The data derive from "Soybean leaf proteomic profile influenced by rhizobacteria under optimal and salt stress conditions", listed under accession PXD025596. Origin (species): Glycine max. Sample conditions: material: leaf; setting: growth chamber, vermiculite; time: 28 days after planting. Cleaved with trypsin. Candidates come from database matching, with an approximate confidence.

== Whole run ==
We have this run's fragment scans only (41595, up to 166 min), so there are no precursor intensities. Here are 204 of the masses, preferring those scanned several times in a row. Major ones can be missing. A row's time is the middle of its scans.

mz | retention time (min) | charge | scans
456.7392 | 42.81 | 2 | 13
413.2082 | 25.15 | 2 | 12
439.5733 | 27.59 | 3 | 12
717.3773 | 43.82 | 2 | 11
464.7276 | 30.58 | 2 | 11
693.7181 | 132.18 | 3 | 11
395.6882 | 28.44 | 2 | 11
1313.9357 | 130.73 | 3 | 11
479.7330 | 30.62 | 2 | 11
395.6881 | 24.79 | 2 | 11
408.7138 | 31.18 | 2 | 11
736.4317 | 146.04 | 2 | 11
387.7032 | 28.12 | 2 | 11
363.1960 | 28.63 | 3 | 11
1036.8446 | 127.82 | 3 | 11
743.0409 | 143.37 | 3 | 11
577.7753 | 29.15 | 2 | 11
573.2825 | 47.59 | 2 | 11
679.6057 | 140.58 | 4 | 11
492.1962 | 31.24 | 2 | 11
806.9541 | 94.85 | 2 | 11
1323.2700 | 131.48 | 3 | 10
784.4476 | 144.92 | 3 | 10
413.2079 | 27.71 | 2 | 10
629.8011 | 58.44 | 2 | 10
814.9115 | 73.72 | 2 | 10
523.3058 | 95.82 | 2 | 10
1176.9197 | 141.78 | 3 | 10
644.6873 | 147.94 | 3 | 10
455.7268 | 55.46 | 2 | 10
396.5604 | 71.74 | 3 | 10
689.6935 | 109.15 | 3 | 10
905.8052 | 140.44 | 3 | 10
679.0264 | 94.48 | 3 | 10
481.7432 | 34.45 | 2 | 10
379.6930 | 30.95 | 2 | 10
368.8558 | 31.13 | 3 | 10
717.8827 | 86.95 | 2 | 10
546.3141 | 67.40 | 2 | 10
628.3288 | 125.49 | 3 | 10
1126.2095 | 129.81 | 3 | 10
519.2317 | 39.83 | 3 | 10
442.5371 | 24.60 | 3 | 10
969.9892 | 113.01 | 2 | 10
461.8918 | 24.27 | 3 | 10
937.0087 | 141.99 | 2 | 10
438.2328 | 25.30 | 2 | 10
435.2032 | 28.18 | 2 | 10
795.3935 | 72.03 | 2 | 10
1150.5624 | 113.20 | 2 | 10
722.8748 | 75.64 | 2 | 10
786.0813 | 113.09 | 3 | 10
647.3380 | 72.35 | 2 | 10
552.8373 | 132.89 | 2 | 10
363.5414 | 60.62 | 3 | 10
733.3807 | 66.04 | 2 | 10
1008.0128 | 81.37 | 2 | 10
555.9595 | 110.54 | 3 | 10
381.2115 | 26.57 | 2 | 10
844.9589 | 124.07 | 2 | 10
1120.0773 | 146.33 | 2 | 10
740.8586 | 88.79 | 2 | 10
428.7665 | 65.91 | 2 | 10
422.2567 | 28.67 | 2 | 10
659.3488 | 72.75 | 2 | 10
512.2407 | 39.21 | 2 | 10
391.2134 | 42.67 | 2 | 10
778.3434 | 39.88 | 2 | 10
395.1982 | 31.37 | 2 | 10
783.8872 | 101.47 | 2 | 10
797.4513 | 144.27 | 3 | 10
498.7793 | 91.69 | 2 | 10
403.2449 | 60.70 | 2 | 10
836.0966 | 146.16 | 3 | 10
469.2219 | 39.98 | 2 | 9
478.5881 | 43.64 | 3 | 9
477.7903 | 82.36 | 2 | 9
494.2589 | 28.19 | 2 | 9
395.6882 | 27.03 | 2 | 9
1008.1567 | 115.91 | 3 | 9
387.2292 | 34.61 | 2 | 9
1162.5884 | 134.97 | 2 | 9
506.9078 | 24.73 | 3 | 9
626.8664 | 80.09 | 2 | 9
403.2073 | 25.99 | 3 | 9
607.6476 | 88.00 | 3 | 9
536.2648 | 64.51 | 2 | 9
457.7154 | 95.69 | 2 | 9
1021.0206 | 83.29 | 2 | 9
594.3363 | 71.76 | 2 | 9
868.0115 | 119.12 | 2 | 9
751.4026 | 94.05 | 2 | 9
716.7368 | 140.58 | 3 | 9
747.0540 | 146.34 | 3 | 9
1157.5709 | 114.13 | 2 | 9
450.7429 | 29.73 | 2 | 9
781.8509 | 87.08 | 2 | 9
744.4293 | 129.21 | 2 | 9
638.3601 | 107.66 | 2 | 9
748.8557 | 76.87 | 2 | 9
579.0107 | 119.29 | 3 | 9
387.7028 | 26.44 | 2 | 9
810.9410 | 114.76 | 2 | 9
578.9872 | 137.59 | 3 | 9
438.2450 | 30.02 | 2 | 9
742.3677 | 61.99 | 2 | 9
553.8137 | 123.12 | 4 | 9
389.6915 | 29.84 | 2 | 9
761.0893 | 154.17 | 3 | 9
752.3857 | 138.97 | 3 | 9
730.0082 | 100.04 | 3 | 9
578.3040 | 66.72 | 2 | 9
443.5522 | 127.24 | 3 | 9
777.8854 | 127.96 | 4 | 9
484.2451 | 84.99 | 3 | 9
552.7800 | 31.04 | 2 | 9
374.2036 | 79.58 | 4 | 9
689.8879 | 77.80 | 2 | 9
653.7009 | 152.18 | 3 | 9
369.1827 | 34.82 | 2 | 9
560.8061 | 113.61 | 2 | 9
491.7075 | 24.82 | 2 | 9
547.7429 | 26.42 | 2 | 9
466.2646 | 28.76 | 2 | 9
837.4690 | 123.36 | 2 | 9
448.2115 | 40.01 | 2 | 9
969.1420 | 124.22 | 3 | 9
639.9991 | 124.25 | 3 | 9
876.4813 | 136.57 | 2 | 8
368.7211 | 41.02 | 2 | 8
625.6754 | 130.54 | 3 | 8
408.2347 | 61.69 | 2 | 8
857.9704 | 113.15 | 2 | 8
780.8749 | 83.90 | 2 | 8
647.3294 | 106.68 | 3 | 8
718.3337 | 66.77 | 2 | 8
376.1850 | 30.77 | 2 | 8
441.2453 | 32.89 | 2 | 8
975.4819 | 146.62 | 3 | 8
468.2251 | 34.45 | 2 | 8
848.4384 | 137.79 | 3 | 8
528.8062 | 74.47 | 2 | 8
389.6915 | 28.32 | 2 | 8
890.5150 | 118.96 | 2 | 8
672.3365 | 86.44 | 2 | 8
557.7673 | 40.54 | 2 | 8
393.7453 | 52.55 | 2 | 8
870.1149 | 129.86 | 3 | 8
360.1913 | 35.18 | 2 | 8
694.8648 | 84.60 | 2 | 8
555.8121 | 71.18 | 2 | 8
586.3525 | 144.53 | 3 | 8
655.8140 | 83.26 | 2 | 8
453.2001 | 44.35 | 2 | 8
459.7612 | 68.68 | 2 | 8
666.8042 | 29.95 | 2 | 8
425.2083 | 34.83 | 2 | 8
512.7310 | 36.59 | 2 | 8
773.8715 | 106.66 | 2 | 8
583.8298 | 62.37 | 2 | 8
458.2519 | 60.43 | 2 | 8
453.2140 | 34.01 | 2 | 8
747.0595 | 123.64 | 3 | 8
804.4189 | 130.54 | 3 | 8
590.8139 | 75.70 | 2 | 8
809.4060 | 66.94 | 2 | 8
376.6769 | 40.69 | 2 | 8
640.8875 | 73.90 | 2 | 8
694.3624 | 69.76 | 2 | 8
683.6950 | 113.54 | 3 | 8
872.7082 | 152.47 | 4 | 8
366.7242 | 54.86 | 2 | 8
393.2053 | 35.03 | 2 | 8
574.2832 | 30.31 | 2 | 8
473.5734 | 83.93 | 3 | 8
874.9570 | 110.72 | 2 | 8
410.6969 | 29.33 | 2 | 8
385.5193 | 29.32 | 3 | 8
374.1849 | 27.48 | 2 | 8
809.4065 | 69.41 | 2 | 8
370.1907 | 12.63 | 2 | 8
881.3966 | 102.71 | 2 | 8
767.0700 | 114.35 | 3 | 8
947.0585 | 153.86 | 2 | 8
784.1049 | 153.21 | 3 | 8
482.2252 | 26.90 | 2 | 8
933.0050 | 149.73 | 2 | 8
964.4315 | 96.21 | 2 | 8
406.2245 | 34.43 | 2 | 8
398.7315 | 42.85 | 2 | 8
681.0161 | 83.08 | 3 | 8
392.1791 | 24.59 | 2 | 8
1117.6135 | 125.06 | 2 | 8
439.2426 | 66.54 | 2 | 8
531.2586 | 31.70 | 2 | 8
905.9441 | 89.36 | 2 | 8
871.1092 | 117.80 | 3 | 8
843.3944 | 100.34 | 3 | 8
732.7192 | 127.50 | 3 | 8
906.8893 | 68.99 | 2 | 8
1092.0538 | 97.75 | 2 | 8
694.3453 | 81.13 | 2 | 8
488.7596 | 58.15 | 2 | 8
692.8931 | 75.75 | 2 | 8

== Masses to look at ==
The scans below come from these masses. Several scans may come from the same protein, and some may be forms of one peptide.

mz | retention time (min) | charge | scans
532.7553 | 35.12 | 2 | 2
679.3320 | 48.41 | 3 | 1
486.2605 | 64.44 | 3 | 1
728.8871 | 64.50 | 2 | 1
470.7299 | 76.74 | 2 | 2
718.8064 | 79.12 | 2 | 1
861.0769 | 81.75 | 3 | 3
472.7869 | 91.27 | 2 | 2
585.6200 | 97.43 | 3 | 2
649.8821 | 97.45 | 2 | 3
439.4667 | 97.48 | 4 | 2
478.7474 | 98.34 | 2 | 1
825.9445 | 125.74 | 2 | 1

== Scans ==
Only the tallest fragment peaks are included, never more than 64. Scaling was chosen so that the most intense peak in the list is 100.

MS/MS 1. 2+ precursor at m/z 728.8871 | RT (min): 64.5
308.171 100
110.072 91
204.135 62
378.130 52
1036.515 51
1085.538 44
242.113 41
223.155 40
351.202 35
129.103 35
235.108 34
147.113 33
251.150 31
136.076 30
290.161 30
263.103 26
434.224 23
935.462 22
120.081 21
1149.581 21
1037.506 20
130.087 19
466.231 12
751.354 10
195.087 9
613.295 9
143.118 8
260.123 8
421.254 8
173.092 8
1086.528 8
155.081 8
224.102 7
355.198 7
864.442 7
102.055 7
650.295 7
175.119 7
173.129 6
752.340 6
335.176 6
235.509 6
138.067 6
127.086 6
Peptide: AVHITAITSETGEK (0.99)
Source protein: Glutamate decarboxylase (GLYMA_16G218500, I1MQM4)
Labelled peaks:
mz,ion
102.055,imm(E)
110.072,imm(H)
129.103,y1-H2O
130.087,y1-NH3
143.118,a2
147.113,y1
155.081,int(TA-H2O)
173.092,int(TA)
223.155,int(HI-CO)
251.150,int(HI)
290.161,b3-H2O
308.171,b3
421.254,b4
434.224,y4
650.295,y6
751.354,y7
864.442,y8
935.462,y9
1036.515,y10
1149.581,y11

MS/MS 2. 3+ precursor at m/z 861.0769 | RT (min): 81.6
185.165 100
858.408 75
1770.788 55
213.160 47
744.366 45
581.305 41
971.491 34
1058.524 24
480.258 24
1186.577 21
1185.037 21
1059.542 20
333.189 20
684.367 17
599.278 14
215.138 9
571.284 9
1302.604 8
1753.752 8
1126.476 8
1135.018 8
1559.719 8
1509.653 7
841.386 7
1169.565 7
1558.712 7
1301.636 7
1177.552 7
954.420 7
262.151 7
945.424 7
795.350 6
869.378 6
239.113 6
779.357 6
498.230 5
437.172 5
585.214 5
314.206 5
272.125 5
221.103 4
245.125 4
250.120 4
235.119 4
Peptide: VLTSTATHPDEQDQSLNYTFASR (0.99)
Source protein: Glutamate decarboxylase (GLYMA_16G218500, I1MQM4)
Labelled peaks:
mz,ion
185.165,a2
213.160,b2
215.138,int(LT)
221.103,int(TH-H2O)
235.119,int(HP)
239.113,int(TH)
245.125,y2-NH3
262.151,y2
314.206,b3
333.189,y3
480.258,y4
581.305,y5
585.214,int(PDEQD)
744.366,y6
841.386,y7-NH3
858.408,y7
945.424,y16-H2O++
954.420,y16++
971.491,y8
1058.524,y9
1169.565,y10-NH3
1185.037,y21++
1186.577,y10
1558.712,y13
1559.719,y13 iso1
1753.752,y15-NH3
1770.788,y15

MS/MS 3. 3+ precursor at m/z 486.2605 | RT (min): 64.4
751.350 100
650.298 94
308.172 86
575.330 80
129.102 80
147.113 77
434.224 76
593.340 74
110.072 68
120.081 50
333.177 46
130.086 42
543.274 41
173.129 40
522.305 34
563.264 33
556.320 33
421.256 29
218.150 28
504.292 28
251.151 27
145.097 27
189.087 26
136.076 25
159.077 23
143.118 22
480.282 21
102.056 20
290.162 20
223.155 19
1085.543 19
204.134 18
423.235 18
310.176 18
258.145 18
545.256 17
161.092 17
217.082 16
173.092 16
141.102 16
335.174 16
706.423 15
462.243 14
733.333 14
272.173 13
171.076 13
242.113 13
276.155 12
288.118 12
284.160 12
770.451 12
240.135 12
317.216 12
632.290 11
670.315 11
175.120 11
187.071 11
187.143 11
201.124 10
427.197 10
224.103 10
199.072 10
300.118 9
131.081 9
Same neutral mass as scan 1, at another charge and at about the same time. Recurring here: that scan's b3, b4, y1, y4, y6 and y7.
Peptide: AVHITAITSETGEK (0.99)
Source protein: Glutamate decarboxylase (GLYMA_16G218500, I1MQM4)
Labelled peaks:
mz,ion
102.056,imm(E)
110.072,imm(H)
129.102,y1-H2O
130.086,y1-NH3
131.081,int(TG-CO)
143.118,a2
145.097,int(TA-CO)
147.113,y1
159.077,int(TG)
161.092,int(TS-CO)
171.076,int(TS-H2O)
173.092,int(TA)
187.071,int(GE)
189.087,int(TS)
199.072,int(SE-H2O)
217.082,int(SE)
223.155,int(HI-CO)
251.151,int(HI)
258.145,y2-H2O
276.155,y2
288.118,int(ETG)
290.162,b3-H2O
308.172,b3
333.177,y3
421.256,b4
423.235,int(HITA)
434.224,y4
504.292,b5-H2O
522.305,b5
545.256,y5-H2O
563.264,y5
575.330,b6-H2O
593.340,b6
632.290,y6-H2O
650.298,y6
706.423,b7
733.333,y7-H2O
751.350,y7

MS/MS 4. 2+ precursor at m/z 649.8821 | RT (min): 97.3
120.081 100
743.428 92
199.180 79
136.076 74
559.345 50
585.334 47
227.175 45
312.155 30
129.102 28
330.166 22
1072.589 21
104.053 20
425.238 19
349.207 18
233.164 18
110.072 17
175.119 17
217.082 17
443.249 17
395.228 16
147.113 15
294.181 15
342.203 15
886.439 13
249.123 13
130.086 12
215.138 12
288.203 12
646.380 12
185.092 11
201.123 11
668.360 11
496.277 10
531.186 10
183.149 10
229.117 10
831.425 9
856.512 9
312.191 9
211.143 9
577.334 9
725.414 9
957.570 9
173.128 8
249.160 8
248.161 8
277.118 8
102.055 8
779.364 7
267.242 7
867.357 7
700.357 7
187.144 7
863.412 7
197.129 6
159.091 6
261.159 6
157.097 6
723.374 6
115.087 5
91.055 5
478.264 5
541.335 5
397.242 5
Peptide: LLDTLPSPLTTK (0.99)
Source protein: Glutamate decarboxylase (GLYMA_16G218500, I1MQM4)
Labelled peaks:
mz,ion
129.102,y1-H2O
130.086,y1-NH3
147.113,y1
199.180,a2
227.175,b2
248.161,y2
294.181,int(TLP-H2O)
312.155,int(LDT-H2O)
312.191,int(TLP)
330.166,int(LDT)
342.203,b3
349.207,y3
395.228,int(LPSP)
425.238,b4-H2O
443.249,b4
496.277,int(PSPLT)
541.335,y5-H2O
559.345,y5
646.380,y6
725.414,y7-H2O
743.428,y7
856.512,y8
957.570,y9
1072.589,y10

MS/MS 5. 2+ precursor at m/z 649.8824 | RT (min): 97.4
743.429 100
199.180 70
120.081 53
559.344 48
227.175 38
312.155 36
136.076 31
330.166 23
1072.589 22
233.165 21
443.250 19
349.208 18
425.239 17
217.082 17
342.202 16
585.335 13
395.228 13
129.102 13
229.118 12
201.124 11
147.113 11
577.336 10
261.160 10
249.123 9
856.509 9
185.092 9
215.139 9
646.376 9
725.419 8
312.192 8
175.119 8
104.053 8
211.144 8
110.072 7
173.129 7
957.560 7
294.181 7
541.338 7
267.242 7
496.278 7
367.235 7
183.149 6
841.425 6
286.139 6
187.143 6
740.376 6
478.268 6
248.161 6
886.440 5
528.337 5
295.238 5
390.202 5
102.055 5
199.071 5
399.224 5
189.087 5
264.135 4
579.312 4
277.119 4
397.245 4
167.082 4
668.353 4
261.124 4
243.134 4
Same precursor as scan 4 and at about the same time. Recurring here: that scan's y2, y3, y5, y6, y7, y8, y9 and y10.
Peptide: LLDTLPSPLTTK (0.99)
Source protein: Glutamate decarboxylase (GLYMA_16G218500, I1MQM4)
Labelled peaks:
mz,ion
129.102,y1-H2O
147.113,y1
167.082,int(PS-H2O)
183.149,int(LP-CO)
185.092,int(PS)
187.143,int(TL-CO)
189.087,int(DT-CO)
199.071,int(DT-H2O)
199.180,a2
201.124,int(LD-CO)
211.144,int(LP)
215.139,int(TL)
217.082,int(DT)
227.175,b2
229.118,int(LD)
248.161,y2
294.181,int(TLP-H2O)
312.155,int(LDT-H2O)
312.192,int(TLP)
330.166,int(LDT)
342.202,b3
349.208,y3
395.228,int(LPSP)
399.224,int(TLPS)
425.239,b4-H2O
443.250,b4
496.278,int(PSPLT)
541.338,y5-H2O
559.344,y5
646.376,y6
725.419,y7-H2O
743.429,y7
856.509,y8
957.560,y9
1072.589,y10

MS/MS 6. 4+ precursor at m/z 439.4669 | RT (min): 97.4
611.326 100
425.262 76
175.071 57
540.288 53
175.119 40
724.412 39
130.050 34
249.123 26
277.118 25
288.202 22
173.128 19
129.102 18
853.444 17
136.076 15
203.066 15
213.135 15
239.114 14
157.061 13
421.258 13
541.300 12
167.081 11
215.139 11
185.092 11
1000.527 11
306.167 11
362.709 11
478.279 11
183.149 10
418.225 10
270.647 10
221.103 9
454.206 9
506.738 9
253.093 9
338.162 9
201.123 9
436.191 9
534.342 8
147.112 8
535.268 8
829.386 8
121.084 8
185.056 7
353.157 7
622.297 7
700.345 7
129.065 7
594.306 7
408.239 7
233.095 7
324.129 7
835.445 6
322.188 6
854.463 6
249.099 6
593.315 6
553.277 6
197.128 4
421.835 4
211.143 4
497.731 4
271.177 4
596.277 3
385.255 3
Peptide: DSSQHTVFEIADHLR (0.99)
Source protein: Glutamate decarboxylase (GLYMA_16G218500, I1MQM4)
Labelled peaks:
mz,ion
173.128,int(TV-CO)
175.071,a2
175.119,y1
185.056,b2-H2O
201.123,int(TV)
203.066,b2
213.135,y3++
221.103,int(HT-H2O)
239.114,int(HT)
249.123,int(FE-CO)
253.093,int(DH)
270.647,y4++
271.177,y2-NH3
277.118,int(FE)
288.202,y2
306.167,y5++
324.129,int(ADH)
353.157,int(SQH)
362.709,y6++
408.239,y3-NH3
418.225,y7-H2O++
425.262,y3
454.206,int(SQHT)
540.288,y4
593.315,y5-H2O
594.306,y5-NH3
611.326,y5
724.412,y6
835.445,y7-H2O
853.444,y7
1000.527,y8

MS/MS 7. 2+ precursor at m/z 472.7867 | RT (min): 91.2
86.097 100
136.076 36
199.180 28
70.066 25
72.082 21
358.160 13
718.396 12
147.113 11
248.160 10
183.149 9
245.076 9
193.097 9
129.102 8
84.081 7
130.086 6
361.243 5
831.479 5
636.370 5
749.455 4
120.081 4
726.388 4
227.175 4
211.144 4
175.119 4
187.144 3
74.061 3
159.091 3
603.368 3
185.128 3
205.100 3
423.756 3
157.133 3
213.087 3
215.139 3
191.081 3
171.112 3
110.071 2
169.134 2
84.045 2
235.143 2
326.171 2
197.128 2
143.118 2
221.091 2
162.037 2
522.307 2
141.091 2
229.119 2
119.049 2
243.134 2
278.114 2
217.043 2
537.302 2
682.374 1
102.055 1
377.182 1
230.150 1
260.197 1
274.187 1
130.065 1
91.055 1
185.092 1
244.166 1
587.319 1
Peptide: LLDELLTK (0.99)
Source protein: Glutamate decarboxylase (GLYMA_16G218500, I1MQM4)
Labelled peaks:
mz,ion
74.061,imm(T)
84.045,imm(E-H2O)
84.081,imm(K-NH3)
86.097,imm(L/I)
102.055,imm(E)
129.102,y1-H2O
130.086,y1-NH3
147.113,y1
187.144,int(LT-CO)
197.128,int(LT-H2O)
199.180,a2
215.139,int(LT)
227.175,b2
229.119,int(LD)
230.150,y2-H2O
243.134,int(EL)
245.076,int(DE)
248.160,y2
358.160,int(LDE)
361.243,y3
603.368,y5
718.396,y6
831.479,y7

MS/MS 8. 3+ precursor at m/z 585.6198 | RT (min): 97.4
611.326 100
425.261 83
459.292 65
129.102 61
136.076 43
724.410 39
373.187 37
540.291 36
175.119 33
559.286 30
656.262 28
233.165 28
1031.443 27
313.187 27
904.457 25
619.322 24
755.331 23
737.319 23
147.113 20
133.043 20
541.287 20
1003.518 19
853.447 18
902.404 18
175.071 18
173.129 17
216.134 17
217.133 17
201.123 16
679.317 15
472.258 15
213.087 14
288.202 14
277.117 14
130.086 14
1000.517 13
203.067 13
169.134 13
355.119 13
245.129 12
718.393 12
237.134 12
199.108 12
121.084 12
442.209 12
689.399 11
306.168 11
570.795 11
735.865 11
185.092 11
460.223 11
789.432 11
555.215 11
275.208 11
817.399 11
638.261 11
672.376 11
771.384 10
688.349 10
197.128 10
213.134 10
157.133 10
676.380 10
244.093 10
The same neutral mass as scan 6, in a different charge state and at about the same time. Recurring here: scan 6's y3, y3++, y4, y5, y5++, y6, y7 and y8.
Peptide: DSSQHTVFEIADHLR (0.99)
Source protein: Glutamate decarboxylase (GLYMA_16G218500, I1MQM4)
Labelled peaks:
mz,ion
173.129,int(TV-CO)
175.071,a2
175.119,y1
201.123,int(TV)
203.067,b2
213.134,y3++
277.117,int(FE)
288.202,y2
306.168,y5++
425.261,y3
540.291,y4
541.287,y9-H2O++
555.215,b5
611.326,y5
656.262,b6
724.410,y6
737.319,b7-H2O
755.331,b7
853.447,y7
902.404,b8
1000.517,y8
1031.443,b9

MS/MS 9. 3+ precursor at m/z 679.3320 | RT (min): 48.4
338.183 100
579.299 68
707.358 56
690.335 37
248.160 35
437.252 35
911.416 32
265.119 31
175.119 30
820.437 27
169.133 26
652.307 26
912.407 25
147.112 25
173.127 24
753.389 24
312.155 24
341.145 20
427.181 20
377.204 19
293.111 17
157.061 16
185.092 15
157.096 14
Peptide: LSHVASGTDSSSSIQTTETK (0.90)
Source protein: Dynamin-type G domain-containing protein (LOC100788365, I1KR58)
Labelled peaks:
mz,ion
147.112,y1
173.127,a2
248.160,y2
338.183,b3
377.204,y3
437.252,b4
579.299,y5
690.335,y6-NH3
707.358,y6
753.389,b8
820.437,y7

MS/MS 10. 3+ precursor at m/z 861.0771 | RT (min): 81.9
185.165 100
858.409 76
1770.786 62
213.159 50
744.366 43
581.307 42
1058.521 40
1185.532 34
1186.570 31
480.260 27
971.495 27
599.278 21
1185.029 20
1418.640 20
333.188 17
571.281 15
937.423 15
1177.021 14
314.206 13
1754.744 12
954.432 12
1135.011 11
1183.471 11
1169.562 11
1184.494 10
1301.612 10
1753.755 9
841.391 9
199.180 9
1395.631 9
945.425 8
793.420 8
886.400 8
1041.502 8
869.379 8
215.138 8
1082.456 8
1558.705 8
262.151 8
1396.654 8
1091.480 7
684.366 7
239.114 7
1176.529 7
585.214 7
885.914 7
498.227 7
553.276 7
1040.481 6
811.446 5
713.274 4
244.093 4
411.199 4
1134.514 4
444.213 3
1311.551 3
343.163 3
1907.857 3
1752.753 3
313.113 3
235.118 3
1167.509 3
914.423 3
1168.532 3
Same precursor as scan 2 and at about the same time. The peaks in common include scan 2's y7, y8, y9, y10, y13, y15, y16++ and y21++.
Peptide: VLTSTATHPDEQDQSLNYTFASR (0.99)
Source protein: Glutamate decarboxylase (GLYMA_16G218500, I1MQM4)
Labelled peaks:
mz,ion
185.165,a2
213.159,b2
215.138,int(LT)
235.118,int(HP)
239.114,int(TH)
244.093,int(QD)
262.151,y2
314.206,b3
333.188,y3
411.199,int(TATH)
480.260,y4
581.307,y5
585.214,int(PDEQD)
713.274,int(PDEQDQ)
744.366,y6
793.420,b8-H2O
811.446,b8
841.391,y7-NH3
858.409,y7
885.914,y15++
945.425,y16-H2O++
954.432,y16++
971.495,y8
1040.481,y18++
1041.502,y9-NH3
1058.521,y9
1134.514,y20++
1169.562,y10-NH3
1176.529,y21-NH3++
1177.021,y21-NH3++ iso1
1185.029,y21++
1185.532,y21++ iso1
1186.570,y10
1301.612,y11
1395.631,b13
1558.705,y13
1752.753,y15-H2O
1753.755,y15-NH3
1754.744,y15-NH3 iso1
1770.786,y15
1907.857,y16

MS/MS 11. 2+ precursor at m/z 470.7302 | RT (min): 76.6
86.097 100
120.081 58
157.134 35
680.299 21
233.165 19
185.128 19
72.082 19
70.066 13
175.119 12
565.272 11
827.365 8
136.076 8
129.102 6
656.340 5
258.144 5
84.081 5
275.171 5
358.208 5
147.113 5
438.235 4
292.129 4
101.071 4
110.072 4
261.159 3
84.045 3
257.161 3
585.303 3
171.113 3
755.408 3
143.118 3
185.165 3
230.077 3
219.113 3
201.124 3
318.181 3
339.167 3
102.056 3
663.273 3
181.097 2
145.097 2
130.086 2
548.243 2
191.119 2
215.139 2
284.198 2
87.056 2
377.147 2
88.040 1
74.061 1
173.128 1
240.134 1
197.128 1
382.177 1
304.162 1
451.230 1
Peptide: LFDNFER (0.99)
Source protein: Photosynthetic NDH subunit of lumenal location 3, chloroplastic (LOC100814163, I1LUR9)
Labelled peaks:
mz,ion
84.045,imm(E-H2O)
86.097,imm(L/I)
87.056,imm(N)
88.040,imm(D)
102.056,imm(E)
120.081,imm(F)
175.119,y1
230.077,int(DN)
233.165,a2
261.159,b2
304.162,y2
377.147,int(FDN)
451.230,y3
548.243,y4-NH3
565.272,y4
663.273,y5-NH3
680.299,y5
827.365,y6
Probably co-isolated: ALVAFYQK (2+), giving y1 147.113, b2 185.128, y2 275.171, b3 284.198, y3 438.235, y4 585.303, y5 656.340, y6 755.408

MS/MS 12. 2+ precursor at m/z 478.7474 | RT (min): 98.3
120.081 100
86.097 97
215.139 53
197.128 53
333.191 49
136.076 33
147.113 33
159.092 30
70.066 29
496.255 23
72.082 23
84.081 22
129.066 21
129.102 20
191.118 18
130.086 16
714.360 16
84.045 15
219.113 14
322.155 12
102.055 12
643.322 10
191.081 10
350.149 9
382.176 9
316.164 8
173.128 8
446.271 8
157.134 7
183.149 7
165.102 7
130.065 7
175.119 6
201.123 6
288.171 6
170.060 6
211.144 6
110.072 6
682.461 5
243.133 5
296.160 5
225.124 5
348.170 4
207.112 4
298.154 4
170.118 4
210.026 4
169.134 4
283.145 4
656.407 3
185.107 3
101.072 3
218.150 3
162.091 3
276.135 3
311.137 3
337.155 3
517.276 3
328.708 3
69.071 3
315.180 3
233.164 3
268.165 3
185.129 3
Peptide: EIAFYWK (0.99)
Source protein: Glutamate decarboxylase (GLYMA_16G218500, I1MQM4)
Labelled peaks:
mz,ion
84.045,imm(E-H2O)
84.081,imm(K-NH3)
86.097,imm(L/I)
102.055,a1
120.081,imm(F)
129.102,y1-H2O
130.086,y1-NH3
136.076,imm(Y)
147.113,y1
157.134,int(IA-CO)
159.092,imm(W)
185.129,int(IA)
191.118,int(AF-CO)
215.139,a2
219.113,int(AF)
225.124,b2-H2O
243.133,b2
283.145,int(FY-CO)
296.160,b3-H2O
311.137,int(FY)
315.180,y2-H2O
316.164,y2-NH3
322.155,int(YW-CO)
333.191,y2
350.149,int(YW)
382.176,int(AFY)
496.255,y3
643.322,y4
714.360,y5

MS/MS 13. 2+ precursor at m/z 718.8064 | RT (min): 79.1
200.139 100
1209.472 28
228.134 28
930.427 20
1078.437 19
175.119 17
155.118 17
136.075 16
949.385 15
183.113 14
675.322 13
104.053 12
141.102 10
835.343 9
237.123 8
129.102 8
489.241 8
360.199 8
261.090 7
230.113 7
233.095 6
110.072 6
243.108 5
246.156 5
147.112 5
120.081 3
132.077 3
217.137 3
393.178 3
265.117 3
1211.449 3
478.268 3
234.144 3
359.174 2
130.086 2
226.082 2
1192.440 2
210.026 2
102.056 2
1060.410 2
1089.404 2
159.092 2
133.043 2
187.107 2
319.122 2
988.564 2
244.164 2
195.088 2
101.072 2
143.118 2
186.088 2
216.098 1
Peptide: NIMENC(+57.02)WENAR (0.99)
Source protein: Glutamate decarboxylase (GLYMA_16G218500, I1MQM4)
Labelled peaks:
mz,ion
102.056,imm(E)
104.053,imm(M)
133.043,imm(C(cam))
159.092,imm(W)
175.119,y1
186.088,int(NA)
200.139,a2
228.134,b2
233.095,int(ME-CO)
246.156,y2
261.090,int(ME)
359.174,b3
360.199,y3
489.241,y4
675.322,y5
835.343,y6
949.385,y7
1078.437,y8
1192.440,y9-NH3
1209.472,y9

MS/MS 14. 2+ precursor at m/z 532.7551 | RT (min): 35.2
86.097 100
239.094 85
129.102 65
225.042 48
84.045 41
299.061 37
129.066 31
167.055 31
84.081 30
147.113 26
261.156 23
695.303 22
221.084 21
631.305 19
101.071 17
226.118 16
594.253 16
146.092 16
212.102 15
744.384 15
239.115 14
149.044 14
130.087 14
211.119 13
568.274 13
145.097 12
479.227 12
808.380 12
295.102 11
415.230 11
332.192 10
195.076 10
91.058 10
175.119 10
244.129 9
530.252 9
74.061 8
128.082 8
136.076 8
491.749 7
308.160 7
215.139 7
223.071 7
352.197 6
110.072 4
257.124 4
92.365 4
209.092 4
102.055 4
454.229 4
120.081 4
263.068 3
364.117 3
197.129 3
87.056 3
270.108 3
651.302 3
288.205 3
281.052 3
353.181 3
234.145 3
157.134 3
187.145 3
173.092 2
Peptide: QQLTDM(+15.99)ANK (0.99)
Source protein: Photosynthetic NDH subunit of lumenal location 3, chloroplastic (LOC100814163, I1LUR9)
Labelled peaks:
mz,ion
74.061,imm(T)
84.045,imm(Q-NH3)
84.081,imm(K-NH3)
86.097,imm(L/I)
87.056,imm(N)
101.071,a1
129.102,y1-H2O
130.087,y1-NH3
147.113,y1
239.115,b2-H2O
244.129,y2-NH3
257.124,b2
261.156,y2
332.192,y3
352.197,b3-H2O
353.181,b3-NH3
364.117,int(TDM(+15.99))
415.230,y4-CH4SO
454.229,b4-NH3
479.227,y4
568.274,b5-H2O
594.253,y5
631.305,y6-CH4SO
695.303,y6
744.384,y7-CH4SO
808.380,y7

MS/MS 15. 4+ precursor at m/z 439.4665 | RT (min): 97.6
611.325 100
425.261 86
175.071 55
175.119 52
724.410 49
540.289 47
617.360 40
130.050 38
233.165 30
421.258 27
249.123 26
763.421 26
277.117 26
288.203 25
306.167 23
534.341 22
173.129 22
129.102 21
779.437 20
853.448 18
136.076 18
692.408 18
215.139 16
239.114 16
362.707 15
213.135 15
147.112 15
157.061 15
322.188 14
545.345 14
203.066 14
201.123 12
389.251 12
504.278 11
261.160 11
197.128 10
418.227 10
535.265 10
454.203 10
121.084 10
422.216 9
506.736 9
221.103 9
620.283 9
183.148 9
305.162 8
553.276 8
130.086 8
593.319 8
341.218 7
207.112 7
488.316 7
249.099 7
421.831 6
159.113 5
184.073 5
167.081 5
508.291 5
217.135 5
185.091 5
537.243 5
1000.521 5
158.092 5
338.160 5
The same neutral mass as scan 8, in a different charge state and at about the same time. Recurring here: that scan's y3, y3++, y4, y5, y5++, y6, y7 and y8.
Peptide: DSSQHTVFEIADHLR (0.99)
Source protein: Glutamate decarboxylase (GLYMA_16G218500, I1MQM4)
Labelled peaks:
mz,ion
158.092,y1-NH3
173.129,int(TV-CO)
175.071,a2
175.119,y1
201.123,int(TV)
203.066,b2
213.135,y3++
221.103,int(HT-H2O)
239.114,int(HT)
249.123,int(FE-CO)
277.117,int(FE)
288.203,y2
306.167,y5++
362.707,y6++
418.227,y7-H2O++
425.261,y3
454.203,int(SQHT)
540.289,y4
593.319,y5-H2O
611.325,y5
724.410,y6
853.448,y7
1000.521,y8

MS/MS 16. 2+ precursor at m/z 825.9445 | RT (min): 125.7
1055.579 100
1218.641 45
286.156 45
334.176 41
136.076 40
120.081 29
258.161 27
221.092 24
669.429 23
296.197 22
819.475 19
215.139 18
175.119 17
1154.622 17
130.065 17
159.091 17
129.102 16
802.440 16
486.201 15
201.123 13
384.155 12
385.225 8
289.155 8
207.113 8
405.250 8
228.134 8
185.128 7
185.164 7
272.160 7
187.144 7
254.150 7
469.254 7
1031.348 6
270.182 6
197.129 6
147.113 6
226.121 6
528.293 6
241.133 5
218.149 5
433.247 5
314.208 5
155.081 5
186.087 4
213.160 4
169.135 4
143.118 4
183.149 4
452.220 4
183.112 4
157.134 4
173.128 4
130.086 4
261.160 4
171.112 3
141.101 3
Peptide: YGLVYPGVGWVVWR (0.90)
Source protein: Glutamate decarboxylase (GLYMA_16G218500, I1MQM4)
Labelled peaks:
mz,ion
136.076,imm(Y)
143.118,int(GL-CO)
155.081,int(PG)
159.091,imm(W)
171.112,int(GL)
175.119,y1
185.164,int(LV-CO)
213.160,int(LV)
221.092,b2
254.150,int(PGV)
258.161,int(WV-CO)
270.182,int(GLV)
286.156,int(WV)
334.176,b3
385.225,int(WVV)
405.250,a4
433.247,b4
528.293,y9++
802.440,y6
1055.579,y9
1218.641,y10

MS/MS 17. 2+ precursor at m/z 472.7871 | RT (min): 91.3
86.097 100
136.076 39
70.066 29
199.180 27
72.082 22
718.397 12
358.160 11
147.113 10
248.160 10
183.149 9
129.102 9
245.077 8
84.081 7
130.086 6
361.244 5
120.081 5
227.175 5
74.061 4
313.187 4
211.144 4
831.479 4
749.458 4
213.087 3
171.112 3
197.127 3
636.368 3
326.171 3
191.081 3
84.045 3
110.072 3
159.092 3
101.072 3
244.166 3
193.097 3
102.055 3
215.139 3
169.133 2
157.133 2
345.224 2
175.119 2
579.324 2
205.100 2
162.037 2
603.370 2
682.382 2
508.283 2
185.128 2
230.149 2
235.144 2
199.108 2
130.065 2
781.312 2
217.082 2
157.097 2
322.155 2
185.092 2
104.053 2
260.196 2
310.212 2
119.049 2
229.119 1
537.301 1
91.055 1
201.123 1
Same precursor as scan 7 and at about the same time. Recurring here: that scan's b2, y1, y2, y3, y5, y6 and y7.
Peptide: LLDELLTK (0.99)
Source protein: Glutamate decarboxylase (GLYMA_16G218500, I1MQM4)
Labelled peaks:
mz,ion
74.061,imm(T)
84.045,imm(E-H2O)
84.081,imm(K-NH3)
86.097,imm(L/I)
102.055,imm(E)
129.102,y1-H2O
130.086,y1-NH3
147.113,y1
199.180,a2
201.123,int(LD-CO)
215.139,int(LT)
217.082,int(DE-CO)
227.175,b2
229.119,int(LD)
230.149,y2-H2O
245.077,int(DE)
248.160,y2
358.160,int(LDE)
361.244,y3
603.370,y5
718.397,y6
831.479,y7
Probably co-isolated: VPLVNYLK (2+), giving b2 197.127, y2 260.196, b3 310.212, y4 537.301, y5 636.368, y6 749.458

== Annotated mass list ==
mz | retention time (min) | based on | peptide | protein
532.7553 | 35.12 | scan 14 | QQLTDM(+15.99)ANK | Photosynthetic NDH subunit of lumenal location 3, chloroplastic (I1LUR9)
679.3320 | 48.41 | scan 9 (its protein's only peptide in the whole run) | LSHVASGTDSSSSIQTTETK | Dynamin-type G domain-containing protein (I1KR58) (rests on one peptide)
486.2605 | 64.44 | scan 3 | AVHITAITSETGEK | Glutamate decarboxylase (I1MQM4)
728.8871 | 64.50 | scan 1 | AVHITAITSETGEK | Glutamate decarboxylase (I1MQM4)
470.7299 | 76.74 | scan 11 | LFDNFER | Photosynthetic NDH subunit of lumenal location 3, chloroplastic (I1LUR9)
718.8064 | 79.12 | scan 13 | NIMENC(+57.02)WENAR | Glutamate decarboxylase (I1MQM4)
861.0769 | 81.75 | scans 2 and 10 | VLTSTATHPDEQDQSLNYTFASR | Glutamate decarboxylase (I1MQM4)
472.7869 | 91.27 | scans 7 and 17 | LLDELLTK | Glutamate decarboxylase (I1MQM4)
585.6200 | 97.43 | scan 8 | DSSQHTVFEIADHLR | Glutamate decarboxylase (I1MQM4)
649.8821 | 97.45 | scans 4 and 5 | LLDTLPSPLTTK | Glutamate decarboxylase (I1MQM4)
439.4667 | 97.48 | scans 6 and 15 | DSSQHTVFEIADHLR | Glutamate decarboxylase (I1MQM4)
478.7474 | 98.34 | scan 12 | EIAFYWK | Glutamate decarboxylase (I1MQM4)
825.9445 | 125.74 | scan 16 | YGLVYPGVGWVVWR | Glutamate decarboxylase (I1MQM4)

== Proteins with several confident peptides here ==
- Scans 1, 2, 3, 4, 5, 6, 7, 8, 10, 12, 13, 15, 16 and 17: 8 peptides of Glutamate decarboxylase (GLYMA_16G218500, I1MQM4). These scans cover residues 2-24, 226-233, 281-294, 345-355, 385-399, 446-471 and 482-488 of its 499 residues.
- Scans 11 and 14: 2 peptides of Photosynthetic NDH subunit of lumenal location 3, chloroplastic (LOC100814163, I1LUR9). These scans cover residues 197-212 of its 250 residues.